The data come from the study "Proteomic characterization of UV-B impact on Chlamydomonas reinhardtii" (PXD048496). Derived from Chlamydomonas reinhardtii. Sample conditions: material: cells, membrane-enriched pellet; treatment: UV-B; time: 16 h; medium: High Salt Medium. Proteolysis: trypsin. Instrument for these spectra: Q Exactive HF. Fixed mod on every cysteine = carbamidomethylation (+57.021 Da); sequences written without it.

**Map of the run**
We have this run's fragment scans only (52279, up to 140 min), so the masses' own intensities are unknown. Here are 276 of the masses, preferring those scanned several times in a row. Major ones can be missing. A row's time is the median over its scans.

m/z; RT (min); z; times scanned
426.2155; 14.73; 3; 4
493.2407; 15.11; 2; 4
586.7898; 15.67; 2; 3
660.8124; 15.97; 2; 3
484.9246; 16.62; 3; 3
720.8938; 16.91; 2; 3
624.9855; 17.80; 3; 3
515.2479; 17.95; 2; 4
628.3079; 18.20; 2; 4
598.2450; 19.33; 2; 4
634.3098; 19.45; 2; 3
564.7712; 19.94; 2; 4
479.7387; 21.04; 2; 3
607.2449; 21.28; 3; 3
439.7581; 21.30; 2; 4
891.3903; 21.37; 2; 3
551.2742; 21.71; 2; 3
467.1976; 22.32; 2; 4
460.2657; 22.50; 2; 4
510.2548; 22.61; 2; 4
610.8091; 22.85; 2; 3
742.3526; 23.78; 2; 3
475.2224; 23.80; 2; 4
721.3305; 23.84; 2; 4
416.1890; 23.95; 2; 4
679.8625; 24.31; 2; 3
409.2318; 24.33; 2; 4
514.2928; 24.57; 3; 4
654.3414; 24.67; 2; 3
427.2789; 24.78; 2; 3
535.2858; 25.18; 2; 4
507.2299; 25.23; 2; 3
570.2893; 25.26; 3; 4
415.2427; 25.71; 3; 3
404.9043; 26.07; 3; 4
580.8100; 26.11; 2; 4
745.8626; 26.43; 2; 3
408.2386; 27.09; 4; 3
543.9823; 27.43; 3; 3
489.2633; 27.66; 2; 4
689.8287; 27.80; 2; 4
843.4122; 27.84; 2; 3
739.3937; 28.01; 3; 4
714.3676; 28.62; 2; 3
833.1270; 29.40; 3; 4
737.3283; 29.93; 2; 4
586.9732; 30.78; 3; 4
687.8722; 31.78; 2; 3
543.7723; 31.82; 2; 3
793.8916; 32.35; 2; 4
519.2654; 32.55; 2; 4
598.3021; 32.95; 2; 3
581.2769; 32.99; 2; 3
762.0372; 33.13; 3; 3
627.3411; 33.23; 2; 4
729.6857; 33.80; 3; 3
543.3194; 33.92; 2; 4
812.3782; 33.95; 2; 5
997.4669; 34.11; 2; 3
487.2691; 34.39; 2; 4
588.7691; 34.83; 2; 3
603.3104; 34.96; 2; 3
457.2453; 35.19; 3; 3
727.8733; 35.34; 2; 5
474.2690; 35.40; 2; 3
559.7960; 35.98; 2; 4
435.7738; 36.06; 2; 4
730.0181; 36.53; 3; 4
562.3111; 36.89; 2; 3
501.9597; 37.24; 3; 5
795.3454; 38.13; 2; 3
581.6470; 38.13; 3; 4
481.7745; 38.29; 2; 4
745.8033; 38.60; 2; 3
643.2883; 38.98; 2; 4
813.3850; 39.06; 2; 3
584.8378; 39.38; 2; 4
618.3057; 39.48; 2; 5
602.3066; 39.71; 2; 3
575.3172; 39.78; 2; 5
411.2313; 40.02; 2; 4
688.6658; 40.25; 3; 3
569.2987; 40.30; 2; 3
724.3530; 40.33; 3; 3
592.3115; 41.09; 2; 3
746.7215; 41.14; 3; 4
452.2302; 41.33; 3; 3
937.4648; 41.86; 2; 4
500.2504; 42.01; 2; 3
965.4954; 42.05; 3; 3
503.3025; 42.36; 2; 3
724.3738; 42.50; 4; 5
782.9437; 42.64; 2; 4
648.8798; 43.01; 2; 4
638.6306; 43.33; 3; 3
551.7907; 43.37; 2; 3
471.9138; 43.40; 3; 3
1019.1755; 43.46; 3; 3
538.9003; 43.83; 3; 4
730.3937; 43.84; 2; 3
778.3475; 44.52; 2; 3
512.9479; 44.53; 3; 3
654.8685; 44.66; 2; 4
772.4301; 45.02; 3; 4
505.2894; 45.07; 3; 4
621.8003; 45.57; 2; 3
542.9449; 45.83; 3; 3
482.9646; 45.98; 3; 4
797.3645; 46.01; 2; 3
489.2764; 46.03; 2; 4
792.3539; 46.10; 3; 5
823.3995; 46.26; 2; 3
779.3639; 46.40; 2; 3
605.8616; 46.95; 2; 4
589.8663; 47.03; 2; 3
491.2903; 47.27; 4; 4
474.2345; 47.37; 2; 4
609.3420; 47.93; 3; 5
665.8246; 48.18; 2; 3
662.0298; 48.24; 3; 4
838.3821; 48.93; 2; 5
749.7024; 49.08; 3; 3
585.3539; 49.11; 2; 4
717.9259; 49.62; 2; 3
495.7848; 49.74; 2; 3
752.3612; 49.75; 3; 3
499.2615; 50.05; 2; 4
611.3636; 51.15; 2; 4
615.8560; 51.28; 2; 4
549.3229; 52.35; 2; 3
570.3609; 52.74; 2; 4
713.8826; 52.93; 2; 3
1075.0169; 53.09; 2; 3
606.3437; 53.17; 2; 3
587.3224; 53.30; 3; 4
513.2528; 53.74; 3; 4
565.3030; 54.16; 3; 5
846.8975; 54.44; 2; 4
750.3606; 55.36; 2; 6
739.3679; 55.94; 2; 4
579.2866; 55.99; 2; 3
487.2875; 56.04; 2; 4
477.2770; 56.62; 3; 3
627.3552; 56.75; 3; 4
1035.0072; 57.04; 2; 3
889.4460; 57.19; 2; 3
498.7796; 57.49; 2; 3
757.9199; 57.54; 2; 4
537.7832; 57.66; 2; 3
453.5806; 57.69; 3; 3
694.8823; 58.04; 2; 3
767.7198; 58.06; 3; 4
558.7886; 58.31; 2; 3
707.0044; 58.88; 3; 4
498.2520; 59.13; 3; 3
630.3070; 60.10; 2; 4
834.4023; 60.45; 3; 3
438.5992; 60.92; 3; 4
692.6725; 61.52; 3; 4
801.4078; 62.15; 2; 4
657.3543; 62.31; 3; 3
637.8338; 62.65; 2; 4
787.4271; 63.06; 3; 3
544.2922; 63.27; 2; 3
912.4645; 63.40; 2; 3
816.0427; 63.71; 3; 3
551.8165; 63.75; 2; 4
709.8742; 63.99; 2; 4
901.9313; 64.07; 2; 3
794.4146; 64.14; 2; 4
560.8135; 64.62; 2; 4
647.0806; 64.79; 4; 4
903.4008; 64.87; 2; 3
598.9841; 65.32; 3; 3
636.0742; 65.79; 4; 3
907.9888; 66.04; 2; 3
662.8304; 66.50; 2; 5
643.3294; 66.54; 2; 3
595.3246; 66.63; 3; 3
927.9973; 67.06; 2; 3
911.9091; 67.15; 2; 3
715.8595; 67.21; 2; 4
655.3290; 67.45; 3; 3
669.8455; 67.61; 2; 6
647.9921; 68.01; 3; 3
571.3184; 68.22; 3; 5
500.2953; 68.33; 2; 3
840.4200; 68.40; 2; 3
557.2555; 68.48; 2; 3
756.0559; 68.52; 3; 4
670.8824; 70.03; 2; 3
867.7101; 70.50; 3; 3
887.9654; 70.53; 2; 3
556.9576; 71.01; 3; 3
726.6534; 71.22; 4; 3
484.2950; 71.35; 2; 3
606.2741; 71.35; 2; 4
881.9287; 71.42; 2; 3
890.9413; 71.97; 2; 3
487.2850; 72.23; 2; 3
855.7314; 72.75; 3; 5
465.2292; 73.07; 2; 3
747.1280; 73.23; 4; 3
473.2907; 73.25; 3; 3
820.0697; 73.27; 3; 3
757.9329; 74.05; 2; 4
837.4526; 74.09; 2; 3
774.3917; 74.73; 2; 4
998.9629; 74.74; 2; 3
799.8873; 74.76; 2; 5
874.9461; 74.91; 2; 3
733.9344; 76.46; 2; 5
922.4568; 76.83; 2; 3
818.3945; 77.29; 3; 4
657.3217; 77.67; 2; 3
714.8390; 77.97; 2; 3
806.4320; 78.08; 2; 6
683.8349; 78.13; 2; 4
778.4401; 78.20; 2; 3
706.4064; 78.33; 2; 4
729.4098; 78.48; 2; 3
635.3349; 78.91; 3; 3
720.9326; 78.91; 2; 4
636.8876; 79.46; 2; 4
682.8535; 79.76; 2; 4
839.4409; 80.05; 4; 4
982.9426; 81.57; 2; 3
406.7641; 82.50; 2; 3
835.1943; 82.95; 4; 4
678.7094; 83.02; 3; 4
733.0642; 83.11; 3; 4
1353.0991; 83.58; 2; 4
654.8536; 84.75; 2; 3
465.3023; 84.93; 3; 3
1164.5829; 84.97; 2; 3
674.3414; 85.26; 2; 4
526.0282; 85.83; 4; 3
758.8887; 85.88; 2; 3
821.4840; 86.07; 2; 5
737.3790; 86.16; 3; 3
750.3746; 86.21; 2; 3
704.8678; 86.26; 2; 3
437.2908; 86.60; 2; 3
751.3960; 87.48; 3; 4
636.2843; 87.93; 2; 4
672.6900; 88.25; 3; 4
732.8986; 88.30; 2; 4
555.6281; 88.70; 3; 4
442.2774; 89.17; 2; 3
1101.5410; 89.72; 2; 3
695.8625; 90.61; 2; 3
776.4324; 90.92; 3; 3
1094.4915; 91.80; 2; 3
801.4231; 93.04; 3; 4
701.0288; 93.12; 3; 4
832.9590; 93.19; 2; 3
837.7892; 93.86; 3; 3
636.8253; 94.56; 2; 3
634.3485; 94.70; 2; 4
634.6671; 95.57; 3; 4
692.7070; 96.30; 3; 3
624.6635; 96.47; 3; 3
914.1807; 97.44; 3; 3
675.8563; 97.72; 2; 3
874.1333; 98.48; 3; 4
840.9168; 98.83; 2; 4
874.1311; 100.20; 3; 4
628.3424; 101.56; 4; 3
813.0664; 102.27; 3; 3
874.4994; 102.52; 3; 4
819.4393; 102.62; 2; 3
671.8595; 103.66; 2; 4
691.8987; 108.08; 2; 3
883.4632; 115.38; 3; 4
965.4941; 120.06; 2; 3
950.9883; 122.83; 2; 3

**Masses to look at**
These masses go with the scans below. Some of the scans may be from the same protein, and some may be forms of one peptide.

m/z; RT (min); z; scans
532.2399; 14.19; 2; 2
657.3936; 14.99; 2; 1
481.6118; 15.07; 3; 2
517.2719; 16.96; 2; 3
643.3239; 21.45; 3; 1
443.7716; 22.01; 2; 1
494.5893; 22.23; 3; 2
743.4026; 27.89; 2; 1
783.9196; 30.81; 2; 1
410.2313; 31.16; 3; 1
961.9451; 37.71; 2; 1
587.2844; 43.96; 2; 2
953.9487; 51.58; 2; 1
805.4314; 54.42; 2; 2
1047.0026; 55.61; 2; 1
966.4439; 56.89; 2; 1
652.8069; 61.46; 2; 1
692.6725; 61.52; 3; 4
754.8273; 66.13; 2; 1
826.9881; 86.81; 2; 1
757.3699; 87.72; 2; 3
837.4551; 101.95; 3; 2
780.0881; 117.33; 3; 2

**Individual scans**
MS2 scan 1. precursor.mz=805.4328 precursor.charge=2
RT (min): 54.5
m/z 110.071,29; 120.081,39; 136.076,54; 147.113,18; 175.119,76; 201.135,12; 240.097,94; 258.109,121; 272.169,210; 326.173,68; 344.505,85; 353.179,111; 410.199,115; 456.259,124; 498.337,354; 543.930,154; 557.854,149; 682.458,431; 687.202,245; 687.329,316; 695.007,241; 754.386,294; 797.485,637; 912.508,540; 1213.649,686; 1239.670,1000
Candidate sequences:
- EQLGAQADDLAPLIR, probability 99%
Labelled peaks:
y12 1239.67
y7 797.49
y8 912.51
y6 682.46
y4 498.34
b2 258.11
b4-H2O 410.20
b3-H2O 353.18
b2-H2O 240.10
y1 175.12

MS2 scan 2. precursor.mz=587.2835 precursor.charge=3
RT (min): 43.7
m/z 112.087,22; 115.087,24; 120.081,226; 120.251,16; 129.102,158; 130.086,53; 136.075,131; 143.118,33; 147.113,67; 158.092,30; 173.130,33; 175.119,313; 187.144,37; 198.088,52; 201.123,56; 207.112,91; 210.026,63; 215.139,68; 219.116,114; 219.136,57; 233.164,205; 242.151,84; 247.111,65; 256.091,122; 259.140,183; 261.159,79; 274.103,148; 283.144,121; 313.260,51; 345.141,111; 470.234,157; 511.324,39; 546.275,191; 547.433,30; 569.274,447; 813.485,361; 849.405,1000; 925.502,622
Candidate sequences: unassigned

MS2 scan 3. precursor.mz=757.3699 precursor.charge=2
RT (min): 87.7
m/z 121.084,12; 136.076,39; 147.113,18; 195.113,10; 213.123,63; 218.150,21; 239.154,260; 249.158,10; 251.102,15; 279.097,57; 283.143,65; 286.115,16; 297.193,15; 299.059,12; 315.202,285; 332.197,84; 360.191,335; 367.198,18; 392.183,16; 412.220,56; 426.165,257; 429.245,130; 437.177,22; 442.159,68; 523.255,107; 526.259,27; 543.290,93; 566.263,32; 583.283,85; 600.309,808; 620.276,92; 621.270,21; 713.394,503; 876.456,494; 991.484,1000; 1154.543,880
Candidate sequences:
- [Formyl]-LAFYDYIGNNPAK, probability 90%
Labelled peaks:
y9 991.48
y10 1154.54
y6 600.31
y7 713.39
y8 876.46
b3 360.19
y3 315.20
internal FYD 426.17
y4 429.25
b4 523.26
y5 543.29
b5-H2O 620.28
y6-NH3 583.28
a3 332.20
internal YDY 442.16
b2 213.12
internal YD 279.10
y4-NH3 412.22
Imm-Y 136.08
y5-NH3 526.26
y2 218.15
y1 147.11
internal GNN 286.12
internal DYI 392.18
internal YD-CO 251.10
y3-H2O 297.19
b2-H2O 195.11

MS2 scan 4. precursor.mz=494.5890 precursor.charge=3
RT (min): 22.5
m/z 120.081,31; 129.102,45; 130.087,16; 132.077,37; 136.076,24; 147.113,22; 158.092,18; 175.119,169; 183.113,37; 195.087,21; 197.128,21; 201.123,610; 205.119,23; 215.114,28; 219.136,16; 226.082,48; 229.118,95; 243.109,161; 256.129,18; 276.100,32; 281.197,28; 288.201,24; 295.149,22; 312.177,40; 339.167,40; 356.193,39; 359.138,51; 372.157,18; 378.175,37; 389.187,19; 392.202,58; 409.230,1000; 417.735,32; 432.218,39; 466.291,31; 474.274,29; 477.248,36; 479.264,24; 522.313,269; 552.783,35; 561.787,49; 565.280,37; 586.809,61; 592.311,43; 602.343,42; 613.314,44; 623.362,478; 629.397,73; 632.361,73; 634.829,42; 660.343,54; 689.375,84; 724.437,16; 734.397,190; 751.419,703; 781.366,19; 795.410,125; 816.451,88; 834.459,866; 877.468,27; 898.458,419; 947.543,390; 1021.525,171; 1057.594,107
Candidate sequences:
- DINQIM[Oxidation]QTLPHR, probability 99%
Labelled peaks:
y3 409.23
y7-CH4SO 834.46
y6 751.42
a2 201.12
y5 623.36
y7 898.46
y8-CH4SO 947.54
y4 522.31
y6-NH3 734.40
y1 175.12
internal NQ 243.11
b2 229.12
y3-NH3 392.20
y9-NH3++ 561.79
y2 312.18
internal INQ 356.19
internal M[Oxidation]Q 276.10
internal NQ-CO 215.11
y3++ 205.12
y2-NH3 295.15
internal QIM[Oxidation] 389.19
y1-NH3 158.09

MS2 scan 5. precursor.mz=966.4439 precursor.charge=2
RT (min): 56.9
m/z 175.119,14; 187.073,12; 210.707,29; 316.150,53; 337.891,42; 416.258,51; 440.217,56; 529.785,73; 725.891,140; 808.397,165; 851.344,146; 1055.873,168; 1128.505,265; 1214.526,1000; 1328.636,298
Candidate sequences:
- SLDAAM[Oxidation]LSGFDNYDQIR, probability 90%
Labelled peaks:
y10 1214.53
y6 808.40
b5-H2O 440.22
b3 316.15
y3 416.26
y1 175.12
internal DA 187.07

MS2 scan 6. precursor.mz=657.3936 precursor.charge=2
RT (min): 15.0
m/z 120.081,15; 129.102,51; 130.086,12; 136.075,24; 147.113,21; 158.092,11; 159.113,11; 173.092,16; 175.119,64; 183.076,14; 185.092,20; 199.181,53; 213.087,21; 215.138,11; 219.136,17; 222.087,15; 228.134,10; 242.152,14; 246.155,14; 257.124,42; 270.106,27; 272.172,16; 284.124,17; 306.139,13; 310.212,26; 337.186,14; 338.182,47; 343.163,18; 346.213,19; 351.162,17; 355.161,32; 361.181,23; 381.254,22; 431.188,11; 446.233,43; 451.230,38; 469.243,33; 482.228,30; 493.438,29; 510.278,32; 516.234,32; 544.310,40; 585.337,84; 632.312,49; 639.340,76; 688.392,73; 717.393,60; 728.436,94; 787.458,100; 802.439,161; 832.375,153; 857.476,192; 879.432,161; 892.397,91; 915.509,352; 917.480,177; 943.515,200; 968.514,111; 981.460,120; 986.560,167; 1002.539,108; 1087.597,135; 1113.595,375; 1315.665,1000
Candidate sequences:
- LLTAINDKVQAK, probability 99%
Labelled peaks:
y8 915.51
y9 986.56
y7 802.44
y10 1087.60
y6 688.39
a2 199.18
y1-H2O 129.10
y10++ 544.31
b3-H2O 310.21
b4-H2O 381.25
y1 147.11
y3 346.21
internal IND 343.16
y1-NH3 130.09

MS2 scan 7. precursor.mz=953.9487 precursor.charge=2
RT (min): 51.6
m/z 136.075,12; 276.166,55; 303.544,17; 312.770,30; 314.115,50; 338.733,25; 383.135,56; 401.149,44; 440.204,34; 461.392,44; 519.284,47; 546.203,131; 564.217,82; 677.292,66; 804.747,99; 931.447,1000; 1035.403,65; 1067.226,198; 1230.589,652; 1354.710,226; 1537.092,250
Candidate sequences:
- [Gln->pyro-Glu]-QAMSYIDAIPAEDKDTR, probability 90%
Labelled peaks:
y8 931.45
y11 1230.59
b5-H2O 546.20
b5 564.22
b6 677.29
b4-H2O 383.14
y2 276.17
b3 314.12
y4 519.28
b4 401.15
Imm-Y 136.08

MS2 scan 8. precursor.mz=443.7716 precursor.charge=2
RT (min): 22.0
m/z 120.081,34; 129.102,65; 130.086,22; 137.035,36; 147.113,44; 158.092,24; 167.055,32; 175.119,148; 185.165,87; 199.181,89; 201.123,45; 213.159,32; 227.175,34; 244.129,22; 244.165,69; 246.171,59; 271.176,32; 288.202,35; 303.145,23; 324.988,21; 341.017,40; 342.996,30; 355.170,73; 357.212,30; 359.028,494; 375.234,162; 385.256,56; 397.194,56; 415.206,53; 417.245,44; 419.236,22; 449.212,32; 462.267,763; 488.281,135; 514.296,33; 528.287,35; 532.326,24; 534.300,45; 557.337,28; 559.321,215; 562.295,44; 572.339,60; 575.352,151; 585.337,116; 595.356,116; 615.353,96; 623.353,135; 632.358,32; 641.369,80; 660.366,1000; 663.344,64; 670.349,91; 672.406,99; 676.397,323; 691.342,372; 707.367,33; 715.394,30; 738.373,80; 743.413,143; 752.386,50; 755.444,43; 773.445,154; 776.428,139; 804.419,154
Candidate sequences:
- LLTAALER, probability 98%
Labelled peaks:
y6 660.37
y5 559.32
y7 773.45
y1 175.12
y4 488.28
a2 199.18
y3 417.25
y7-H2O 755.44
b2 227.18
internal LTAA 357.21
y1-NH3 158.09
internal TAA 244.13

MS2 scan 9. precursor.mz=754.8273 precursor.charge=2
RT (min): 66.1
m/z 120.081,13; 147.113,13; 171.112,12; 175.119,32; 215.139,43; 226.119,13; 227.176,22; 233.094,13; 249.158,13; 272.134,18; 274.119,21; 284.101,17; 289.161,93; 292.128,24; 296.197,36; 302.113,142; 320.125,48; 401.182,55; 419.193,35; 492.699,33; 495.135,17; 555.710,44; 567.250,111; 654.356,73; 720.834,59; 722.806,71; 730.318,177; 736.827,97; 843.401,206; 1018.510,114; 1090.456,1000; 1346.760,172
Candidate sequences:
- [Formyl]-FGSVSCLYYDNR, probability 85%
Labelled peaks:
y8 1090.46
y6 843.40
y5 730.32
b3-H2O 302.11
y4 567.25
y2 289.16
b4-H2O 401.18
b3 320.13
b4 419.19
y1 175.12
a3 292.13
y2-NH3 272.13
b2 233.09
Imm-F 120.08

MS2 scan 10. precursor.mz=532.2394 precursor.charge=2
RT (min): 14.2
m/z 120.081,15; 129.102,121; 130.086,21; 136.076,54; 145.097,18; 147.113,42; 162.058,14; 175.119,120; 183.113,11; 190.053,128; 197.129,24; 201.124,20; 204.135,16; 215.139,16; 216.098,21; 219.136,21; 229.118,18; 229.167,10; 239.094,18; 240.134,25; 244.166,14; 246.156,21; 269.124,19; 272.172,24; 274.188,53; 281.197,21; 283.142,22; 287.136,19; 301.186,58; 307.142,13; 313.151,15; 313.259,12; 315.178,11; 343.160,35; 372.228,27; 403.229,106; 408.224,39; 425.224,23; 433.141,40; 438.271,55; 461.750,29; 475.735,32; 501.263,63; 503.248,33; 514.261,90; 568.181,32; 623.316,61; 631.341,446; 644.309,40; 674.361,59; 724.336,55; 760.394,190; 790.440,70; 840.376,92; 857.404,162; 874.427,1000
Candidate sequences:
- [Acetyl]-M[Oxidation]NEVEVER, probability 98%
Labelled peaks:
y7 874.43
y5 631.34
y7-NH3 857.40
b1 190.05
y1 175.12
y3 403.23
y4-H2O 514.26
b3 433.14
internal NEV 343.16
internal EV-CO 201.12
y2-NH3 287.14
internal EV 229.12
a1 162.06

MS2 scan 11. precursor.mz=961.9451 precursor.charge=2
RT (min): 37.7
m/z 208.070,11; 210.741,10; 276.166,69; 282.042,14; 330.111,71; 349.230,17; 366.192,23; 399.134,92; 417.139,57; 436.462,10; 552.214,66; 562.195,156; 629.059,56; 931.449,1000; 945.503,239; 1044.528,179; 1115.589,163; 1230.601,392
Relative to scan 7, the neutral mass is about 15.99 Da heavier. Recurring here: that scan's y2, y8 and y11. Shifted by that mass: scan 7's b3 to 330.11, b4 to 417.14.
Candidate sequences:
- [Gln->pyro-Glu]-QAM[Oxidation]SYIDAIPAEDKDTR, probability 90%
Labelled peaks:
y8 931.45
y11 1230.60
y9 1044.53
y10 1115.59
b5-H2O 562.20
b4-H2O 399.13
b3 330.11
y2 276.17
b4 417.14

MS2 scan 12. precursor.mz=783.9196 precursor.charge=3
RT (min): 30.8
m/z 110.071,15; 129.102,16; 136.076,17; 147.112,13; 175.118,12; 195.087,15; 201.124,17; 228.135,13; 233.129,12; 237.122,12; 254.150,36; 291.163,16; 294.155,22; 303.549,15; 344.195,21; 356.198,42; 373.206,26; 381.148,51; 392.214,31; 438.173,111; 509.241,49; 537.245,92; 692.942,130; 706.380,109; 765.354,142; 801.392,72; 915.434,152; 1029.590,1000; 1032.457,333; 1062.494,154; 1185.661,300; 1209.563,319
Candidate sequences: unidentified

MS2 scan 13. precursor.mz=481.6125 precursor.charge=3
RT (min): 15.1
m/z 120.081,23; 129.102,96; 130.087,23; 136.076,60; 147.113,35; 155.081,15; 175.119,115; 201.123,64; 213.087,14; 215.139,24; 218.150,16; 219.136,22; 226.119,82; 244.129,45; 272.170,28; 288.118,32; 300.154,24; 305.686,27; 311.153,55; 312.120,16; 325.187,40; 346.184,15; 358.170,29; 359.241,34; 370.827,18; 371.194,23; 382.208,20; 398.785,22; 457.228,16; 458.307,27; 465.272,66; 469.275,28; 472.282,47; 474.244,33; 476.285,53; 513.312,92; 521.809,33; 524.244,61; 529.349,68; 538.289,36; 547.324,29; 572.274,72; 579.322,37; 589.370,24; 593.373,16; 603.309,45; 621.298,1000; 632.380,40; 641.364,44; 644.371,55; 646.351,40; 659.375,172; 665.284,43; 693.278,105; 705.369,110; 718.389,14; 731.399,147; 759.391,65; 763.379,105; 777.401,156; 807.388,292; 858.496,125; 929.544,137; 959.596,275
Candidate sequences:
- LTADIAAQKEIAAK, probability 90%
Labelled peaks:
y9 929.54
y8 858.50
y1-H2O 129.10
y5-H2O 513.31
y9++ 465.27
y2-NH3 201.12
y11++ 579.32
y1 147.11
y10++ 521.81
b2 215.14
y1-NH3 130.09
y2 218.15

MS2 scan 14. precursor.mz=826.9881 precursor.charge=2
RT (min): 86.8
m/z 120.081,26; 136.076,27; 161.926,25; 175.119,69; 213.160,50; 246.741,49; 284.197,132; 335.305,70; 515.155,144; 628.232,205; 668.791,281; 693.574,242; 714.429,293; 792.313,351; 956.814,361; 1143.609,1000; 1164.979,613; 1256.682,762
Candidate sequences:
- VLALLNDTVGVLAAQR, probability 90%
Labelled peaks:
y11 1143.61
y12 1256.68
y7 714.43
b3 284.20
y1 175.12
b2 213.16

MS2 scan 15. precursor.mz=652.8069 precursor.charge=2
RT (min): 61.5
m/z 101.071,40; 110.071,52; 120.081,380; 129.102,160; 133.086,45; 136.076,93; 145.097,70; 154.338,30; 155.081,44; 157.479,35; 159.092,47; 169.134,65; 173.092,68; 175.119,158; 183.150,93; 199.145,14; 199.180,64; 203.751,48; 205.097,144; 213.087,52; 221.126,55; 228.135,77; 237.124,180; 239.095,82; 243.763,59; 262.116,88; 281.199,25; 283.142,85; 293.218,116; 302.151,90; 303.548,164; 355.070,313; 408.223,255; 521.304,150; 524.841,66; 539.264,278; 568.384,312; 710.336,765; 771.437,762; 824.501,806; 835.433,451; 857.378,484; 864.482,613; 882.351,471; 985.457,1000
Candidate sequences:
- ATFGAFGNMFNK, probability 90%
Labelled peaks:
y9 985.46
y6 710.34
Imm-F 120.08
y4 539.26
y3 408.22
y1-H2O 129.10
b3-H2O 302.15
a2 145.10
b2 173.09
b2-H2O 155.08

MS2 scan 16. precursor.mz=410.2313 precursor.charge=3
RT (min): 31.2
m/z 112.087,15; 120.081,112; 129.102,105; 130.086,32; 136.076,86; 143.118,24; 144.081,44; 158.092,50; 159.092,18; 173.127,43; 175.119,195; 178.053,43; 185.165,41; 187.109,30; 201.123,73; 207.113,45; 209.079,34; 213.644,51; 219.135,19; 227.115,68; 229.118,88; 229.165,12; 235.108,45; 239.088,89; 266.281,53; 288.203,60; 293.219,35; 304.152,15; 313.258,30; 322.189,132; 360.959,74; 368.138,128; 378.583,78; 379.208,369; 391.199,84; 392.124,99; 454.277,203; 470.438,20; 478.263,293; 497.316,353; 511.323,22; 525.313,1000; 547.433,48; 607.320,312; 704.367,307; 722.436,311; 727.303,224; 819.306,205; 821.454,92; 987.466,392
Candidate sequences:
- SRPLAPLDFGR, probability 99%
Labelled peaks:
b5 525.31
y3 379.21
a5 497.32
y5 607.32
y6 704.37
b4 454.28
y1 175.12
Imm-F 120.08
internal LD 229.12
internal LD-CO 201.12
b2-NH3 227.12
y1-NH3 158.09
Imm-R-NH3 112.09

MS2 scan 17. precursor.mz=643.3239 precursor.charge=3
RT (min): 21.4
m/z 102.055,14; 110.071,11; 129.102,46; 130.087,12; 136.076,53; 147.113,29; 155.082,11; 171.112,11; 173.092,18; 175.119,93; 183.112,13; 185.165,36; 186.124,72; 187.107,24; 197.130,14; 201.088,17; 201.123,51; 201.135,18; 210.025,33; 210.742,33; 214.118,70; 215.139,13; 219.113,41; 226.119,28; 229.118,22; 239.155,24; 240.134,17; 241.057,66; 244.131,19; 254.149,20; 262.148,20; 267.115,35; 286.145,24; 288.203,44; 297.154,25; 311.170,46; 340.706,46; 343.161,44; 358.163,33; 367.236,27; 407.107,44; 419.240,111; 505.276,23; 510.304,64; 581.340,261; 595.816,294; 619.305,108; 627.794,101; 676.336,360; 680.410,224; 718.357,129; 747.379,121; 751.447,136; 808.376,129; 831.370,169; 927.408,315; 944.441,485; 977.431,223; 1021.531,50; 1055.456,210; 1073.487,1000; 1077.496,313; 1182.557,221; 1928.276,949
Candidate sequences:
- KPAAAAAVAAEDDAGAEPFR, probability 90%
Labelled peaks:
y6 676.34
b7 581.34
b8 680.41
y9 977.43
b9 751.45
y7 747.38
y3 419.24
y1 175.12
internal AAA 214.12
b6 510.30
b8++ 340.71
internal PAAA 311.17
internal PAA 240.13
Imm-E 102.06

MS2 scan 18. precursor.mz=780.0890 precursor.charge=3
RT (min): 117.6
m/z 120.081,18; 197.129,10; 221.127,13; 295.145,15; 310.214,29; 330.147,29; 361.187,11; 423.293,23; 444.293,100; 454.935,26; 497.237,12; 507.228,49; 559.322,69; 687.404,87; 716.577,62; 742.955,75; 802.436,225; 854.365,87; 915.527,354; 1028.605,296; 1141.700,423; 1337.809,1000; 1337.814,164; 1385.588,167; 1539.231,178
Candidate sequences:
- MPTFFETFPVLLLDKDGIVR, probability 99%
Labelled peaks:
y10 1141.70
y8 915.53
y9 1028.61
y7 802.44
y12 1337.81
y4 444.29
b7 854.37
y6 687.40
y13++ 742.96
y5 559.32
internal PVL 310.21
b3 330.15
internal PVLL 423.29
Imm-F 120.08
internal FF 295.15
internal PV 197.13

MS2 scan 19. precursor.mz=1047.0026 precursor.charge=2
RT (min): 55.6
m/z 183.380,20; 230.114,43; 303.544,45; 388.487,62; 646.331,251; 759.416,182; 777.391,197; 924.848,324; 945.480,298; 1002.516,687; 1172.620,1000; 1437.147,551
Candidate sequences:
- TGAM[Oxidation]NSGDGIAVGWLGHASFK selected as M+1, probability 90%
Labelled peaks:
y11 1172.62
y9 1002.52
y6 646.33
y7 759.42
b3 230.11

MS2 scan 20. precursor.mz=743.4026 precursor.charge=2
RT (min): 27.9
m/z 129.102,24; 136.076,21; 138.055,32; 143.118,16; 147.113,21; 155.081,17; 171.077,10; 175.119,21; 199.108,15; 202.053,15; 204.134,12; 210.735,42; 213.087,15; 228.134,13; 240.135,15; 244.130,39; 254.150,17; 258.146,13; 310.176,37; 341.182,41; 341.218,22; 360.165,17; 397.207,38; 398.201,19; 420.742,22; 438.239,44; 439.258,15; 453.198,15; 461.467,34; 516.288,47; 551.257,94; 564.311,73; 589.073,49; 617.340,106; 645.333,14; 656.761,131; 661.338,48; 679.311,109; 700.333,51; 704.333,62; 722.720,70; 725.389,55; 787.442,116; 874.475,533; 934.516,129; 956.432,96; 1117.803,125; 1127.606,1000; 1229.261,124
Candidate sequences:
- GLSTPGVSGITGAAAAR, probability 90%
Labelled peaks:
y13 1127.61
y10 874.48
y9 787.44
y7 617.34
y13++ 564.31
y6 516.29
b5-H2O 438.24
b4-H2O 341.18
internal GVS 244.13
y1 175.12
internal PGVSG 398.20
internal PGV 254.15
internal PG 155.08
a2 143.12
b3-H2O 240.14
internal TP 199.11
b3 258.15

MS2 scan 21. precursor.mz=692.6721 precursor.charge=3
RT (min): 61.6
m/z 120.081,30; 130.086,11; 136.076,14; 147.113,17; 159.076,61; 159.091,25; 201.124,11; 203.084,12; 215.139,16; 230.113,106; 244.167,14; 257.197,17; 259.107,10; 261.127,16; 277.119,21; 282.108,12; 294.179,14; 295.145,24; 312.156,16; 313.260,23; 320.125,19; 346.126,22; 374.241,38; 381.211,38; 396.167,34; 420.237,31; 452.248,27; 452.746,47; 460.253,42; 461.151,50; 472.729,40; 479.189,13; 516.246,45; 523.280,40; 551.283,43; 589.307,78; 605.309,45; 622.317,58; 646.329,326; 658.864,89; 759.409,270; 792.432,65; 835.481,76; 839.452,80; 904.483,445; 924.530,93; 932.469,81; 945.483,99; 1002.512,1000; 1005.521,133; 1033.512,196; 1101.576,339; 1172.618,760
Candidate sequences:
- TGAMNSGDGIAVGWLGHASFK, probability 99%
Labelled peaks:
y9 1002.51
y11 1172.62
y10 1101.58
y6 646.33
y7 759.41
b3 230.11
y8 945.48
y5 589.31
b2 159.08
y3 381.21
Imm-F 120.08
y4 452.25
Imm-W 159.09
y1 147.11
y2 294.18
internal AM 203.08
y1-NH3 130.09

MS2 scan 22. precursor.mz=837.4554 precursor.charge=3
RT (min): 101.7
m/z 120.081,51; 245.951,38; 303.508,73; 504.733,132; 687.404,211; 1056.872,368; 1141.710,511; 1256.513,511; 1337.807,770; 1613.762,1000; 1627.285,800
Compared with scan 18, the neutral mass is about 172.10 Da heavier. Shared peaks include that scan's y6, y10 and y12.
Candidate sequences:
- RM[Oxidation]PTFFETFPVLLLDKDGIVR, probability 60%
Labelled peaks:
y12 1337.81
y10 1141.71
y6 687.40
b8-H2O++ 504.73
Imm-F 120.08

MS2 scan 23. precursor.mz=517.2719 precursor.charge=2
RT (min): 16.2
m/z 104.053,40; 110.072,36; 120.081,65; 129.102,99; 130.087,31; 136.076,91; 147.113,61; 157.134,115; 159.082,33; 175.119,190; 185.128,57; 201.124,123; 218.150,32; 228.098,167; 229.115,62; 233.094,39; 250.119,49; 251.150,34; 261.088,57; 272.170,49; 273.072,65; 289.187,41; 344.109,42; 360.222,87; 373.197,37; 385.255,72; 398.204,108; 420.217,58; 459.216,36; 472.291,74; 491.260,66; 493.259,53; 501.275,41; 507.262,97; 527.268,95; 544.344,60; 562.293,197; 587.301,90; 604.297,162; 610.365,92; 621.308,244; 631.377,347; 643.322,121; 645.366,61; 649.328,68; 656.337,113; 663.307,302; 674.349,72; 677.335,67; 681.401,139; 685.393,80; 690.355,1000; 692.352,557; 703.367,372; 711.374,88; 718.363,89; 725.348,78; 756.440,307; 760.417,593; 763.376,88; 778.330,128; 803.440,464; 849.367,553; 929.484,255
Candidate sequences:
- AAMESALAAAK, probability 99%
Labelled peaks:
y8 760.42
y7 631.38
y2-NH3 201.12
y1-H2O 129.10
y4 360.22
y1 147.11
y6 544.34
y3 289.19
Imm-M 104.05
y2 218.15
y1-NH3 130.09

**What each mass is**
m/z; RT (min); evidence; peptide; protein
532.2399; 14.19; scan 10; [Acetyl]-M[Oxidation]NEVEVER; Uncharacterized protein (A8IW47)
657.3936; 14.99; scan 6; LLTAINDKVQAK; shikimate kinase (A0A2K3DA77)
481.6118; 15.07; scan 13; LTADIAAQKEIAAK; PCI domain-containing protein (A0A2K3CYU3)
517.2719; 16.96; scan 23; AAMESALAAAK; hexokinase (A8JGU7)
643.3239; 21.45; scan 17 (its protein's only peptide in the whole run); KPAAAAAVAAEDDAGAEPFR; Uncharacterized protein (A0A2K3DGW4) (rests on one peptide)
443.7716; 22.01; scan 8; LLTAALER; hexokinase (A8JGU7)
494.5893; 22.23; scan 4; DINQIM[Oxidation]QTLPHR; 3-hydroxyacyl-[acyl-carrier-protein] dehydratase (A0A2K3DYV4)
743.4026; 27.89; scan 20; GLSTPGVSGITGAAAAR; PH domain-containing protein (A0A2K3CT15)
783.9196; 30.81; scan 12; no label; -
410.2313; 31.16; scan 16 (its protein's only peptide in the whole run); SRPLAPLDFGR; Phosphotyrosine protein phosphatase I domain-containing protein (A0A2K3CYU2) (rests on one peptide)
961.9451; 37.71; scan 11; [Gln->pyro-Glu]-QAM[Oxidation]SYIDAIPAEDKDTR; PCI domain-containing protein (A0A2K3CYU3)
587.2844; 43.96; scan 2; no label; -
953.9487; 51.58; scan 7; [Gln->pyro-Glu]-QAMSYIDAIPAEDKDTR; PCI domain-containing protein (A0A2K3CYU3)
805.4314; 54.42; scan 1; EQLGAQADDLAPLIR; hexokinase (A8JGU7)
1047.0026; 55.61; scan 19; TGAM[Oxidation]NSGDGIAVGWLGHASFK selected as M+1; psbB
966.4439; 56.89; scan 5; SLDAAM[Oxidation]LSGFDNYDQIR; PDZ domain-containing protein (A0A2K3E6S5)
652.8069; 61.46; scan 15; ATFGAFGNMFNK; PDZ domain-containing protein (A0A2K3E6S5)
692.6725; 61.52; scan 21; TGAMNSGDGIAVGWLGHASFK; psbB
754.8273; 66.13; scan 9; [Formyl]-FGSVSCLYYDNR; RBCS1 (or a close relative)
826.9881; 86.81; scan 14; VLALLNDTVGVLAAQR; hexokinase (A8JGU7)
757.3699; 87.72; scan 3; [Formyl]-LAFYDYIGNNPAK; psbB
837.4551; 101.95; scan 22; RM[Oxidation]PTFFETFPVLLLDKDGIVR (uncertain); psbB, if the peptide is right
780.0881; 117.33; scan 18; MPTFFETFPVLLLDKDGIVR; psbB

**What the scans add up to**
- Scans 1, 8, 14 and 23: 4 peptides of hexokinase (CHLRE_02g117500v5, A8JGU7). These scans cover residues 210-217, 224-239, 533-547 and 588-598 of its 658 residues.
- Scans 3, 18, 19 and 21: 3 peptides of Photosystem II CP47 reaction center protein (psbB, P37255). These scans cover residues 309-321, 327-347 and 359-378 of its 508 residues. Scan 22 may belong here too.
- Scans 5 and 15: 2 peptides of PDZ domain-containing protein (CHLRE_01g031100v5, A0A2K3E6S5). These scans cover residues 272-288 and 321-332 of its 334 residues.
- Scans 7, 11 and 13: 2 peptides of PCI domain-containing protein (CHLRE_14g632775v5, A0A2K3CYU3). These scans cover residues 31-44 and 114-130 of its 494 residues.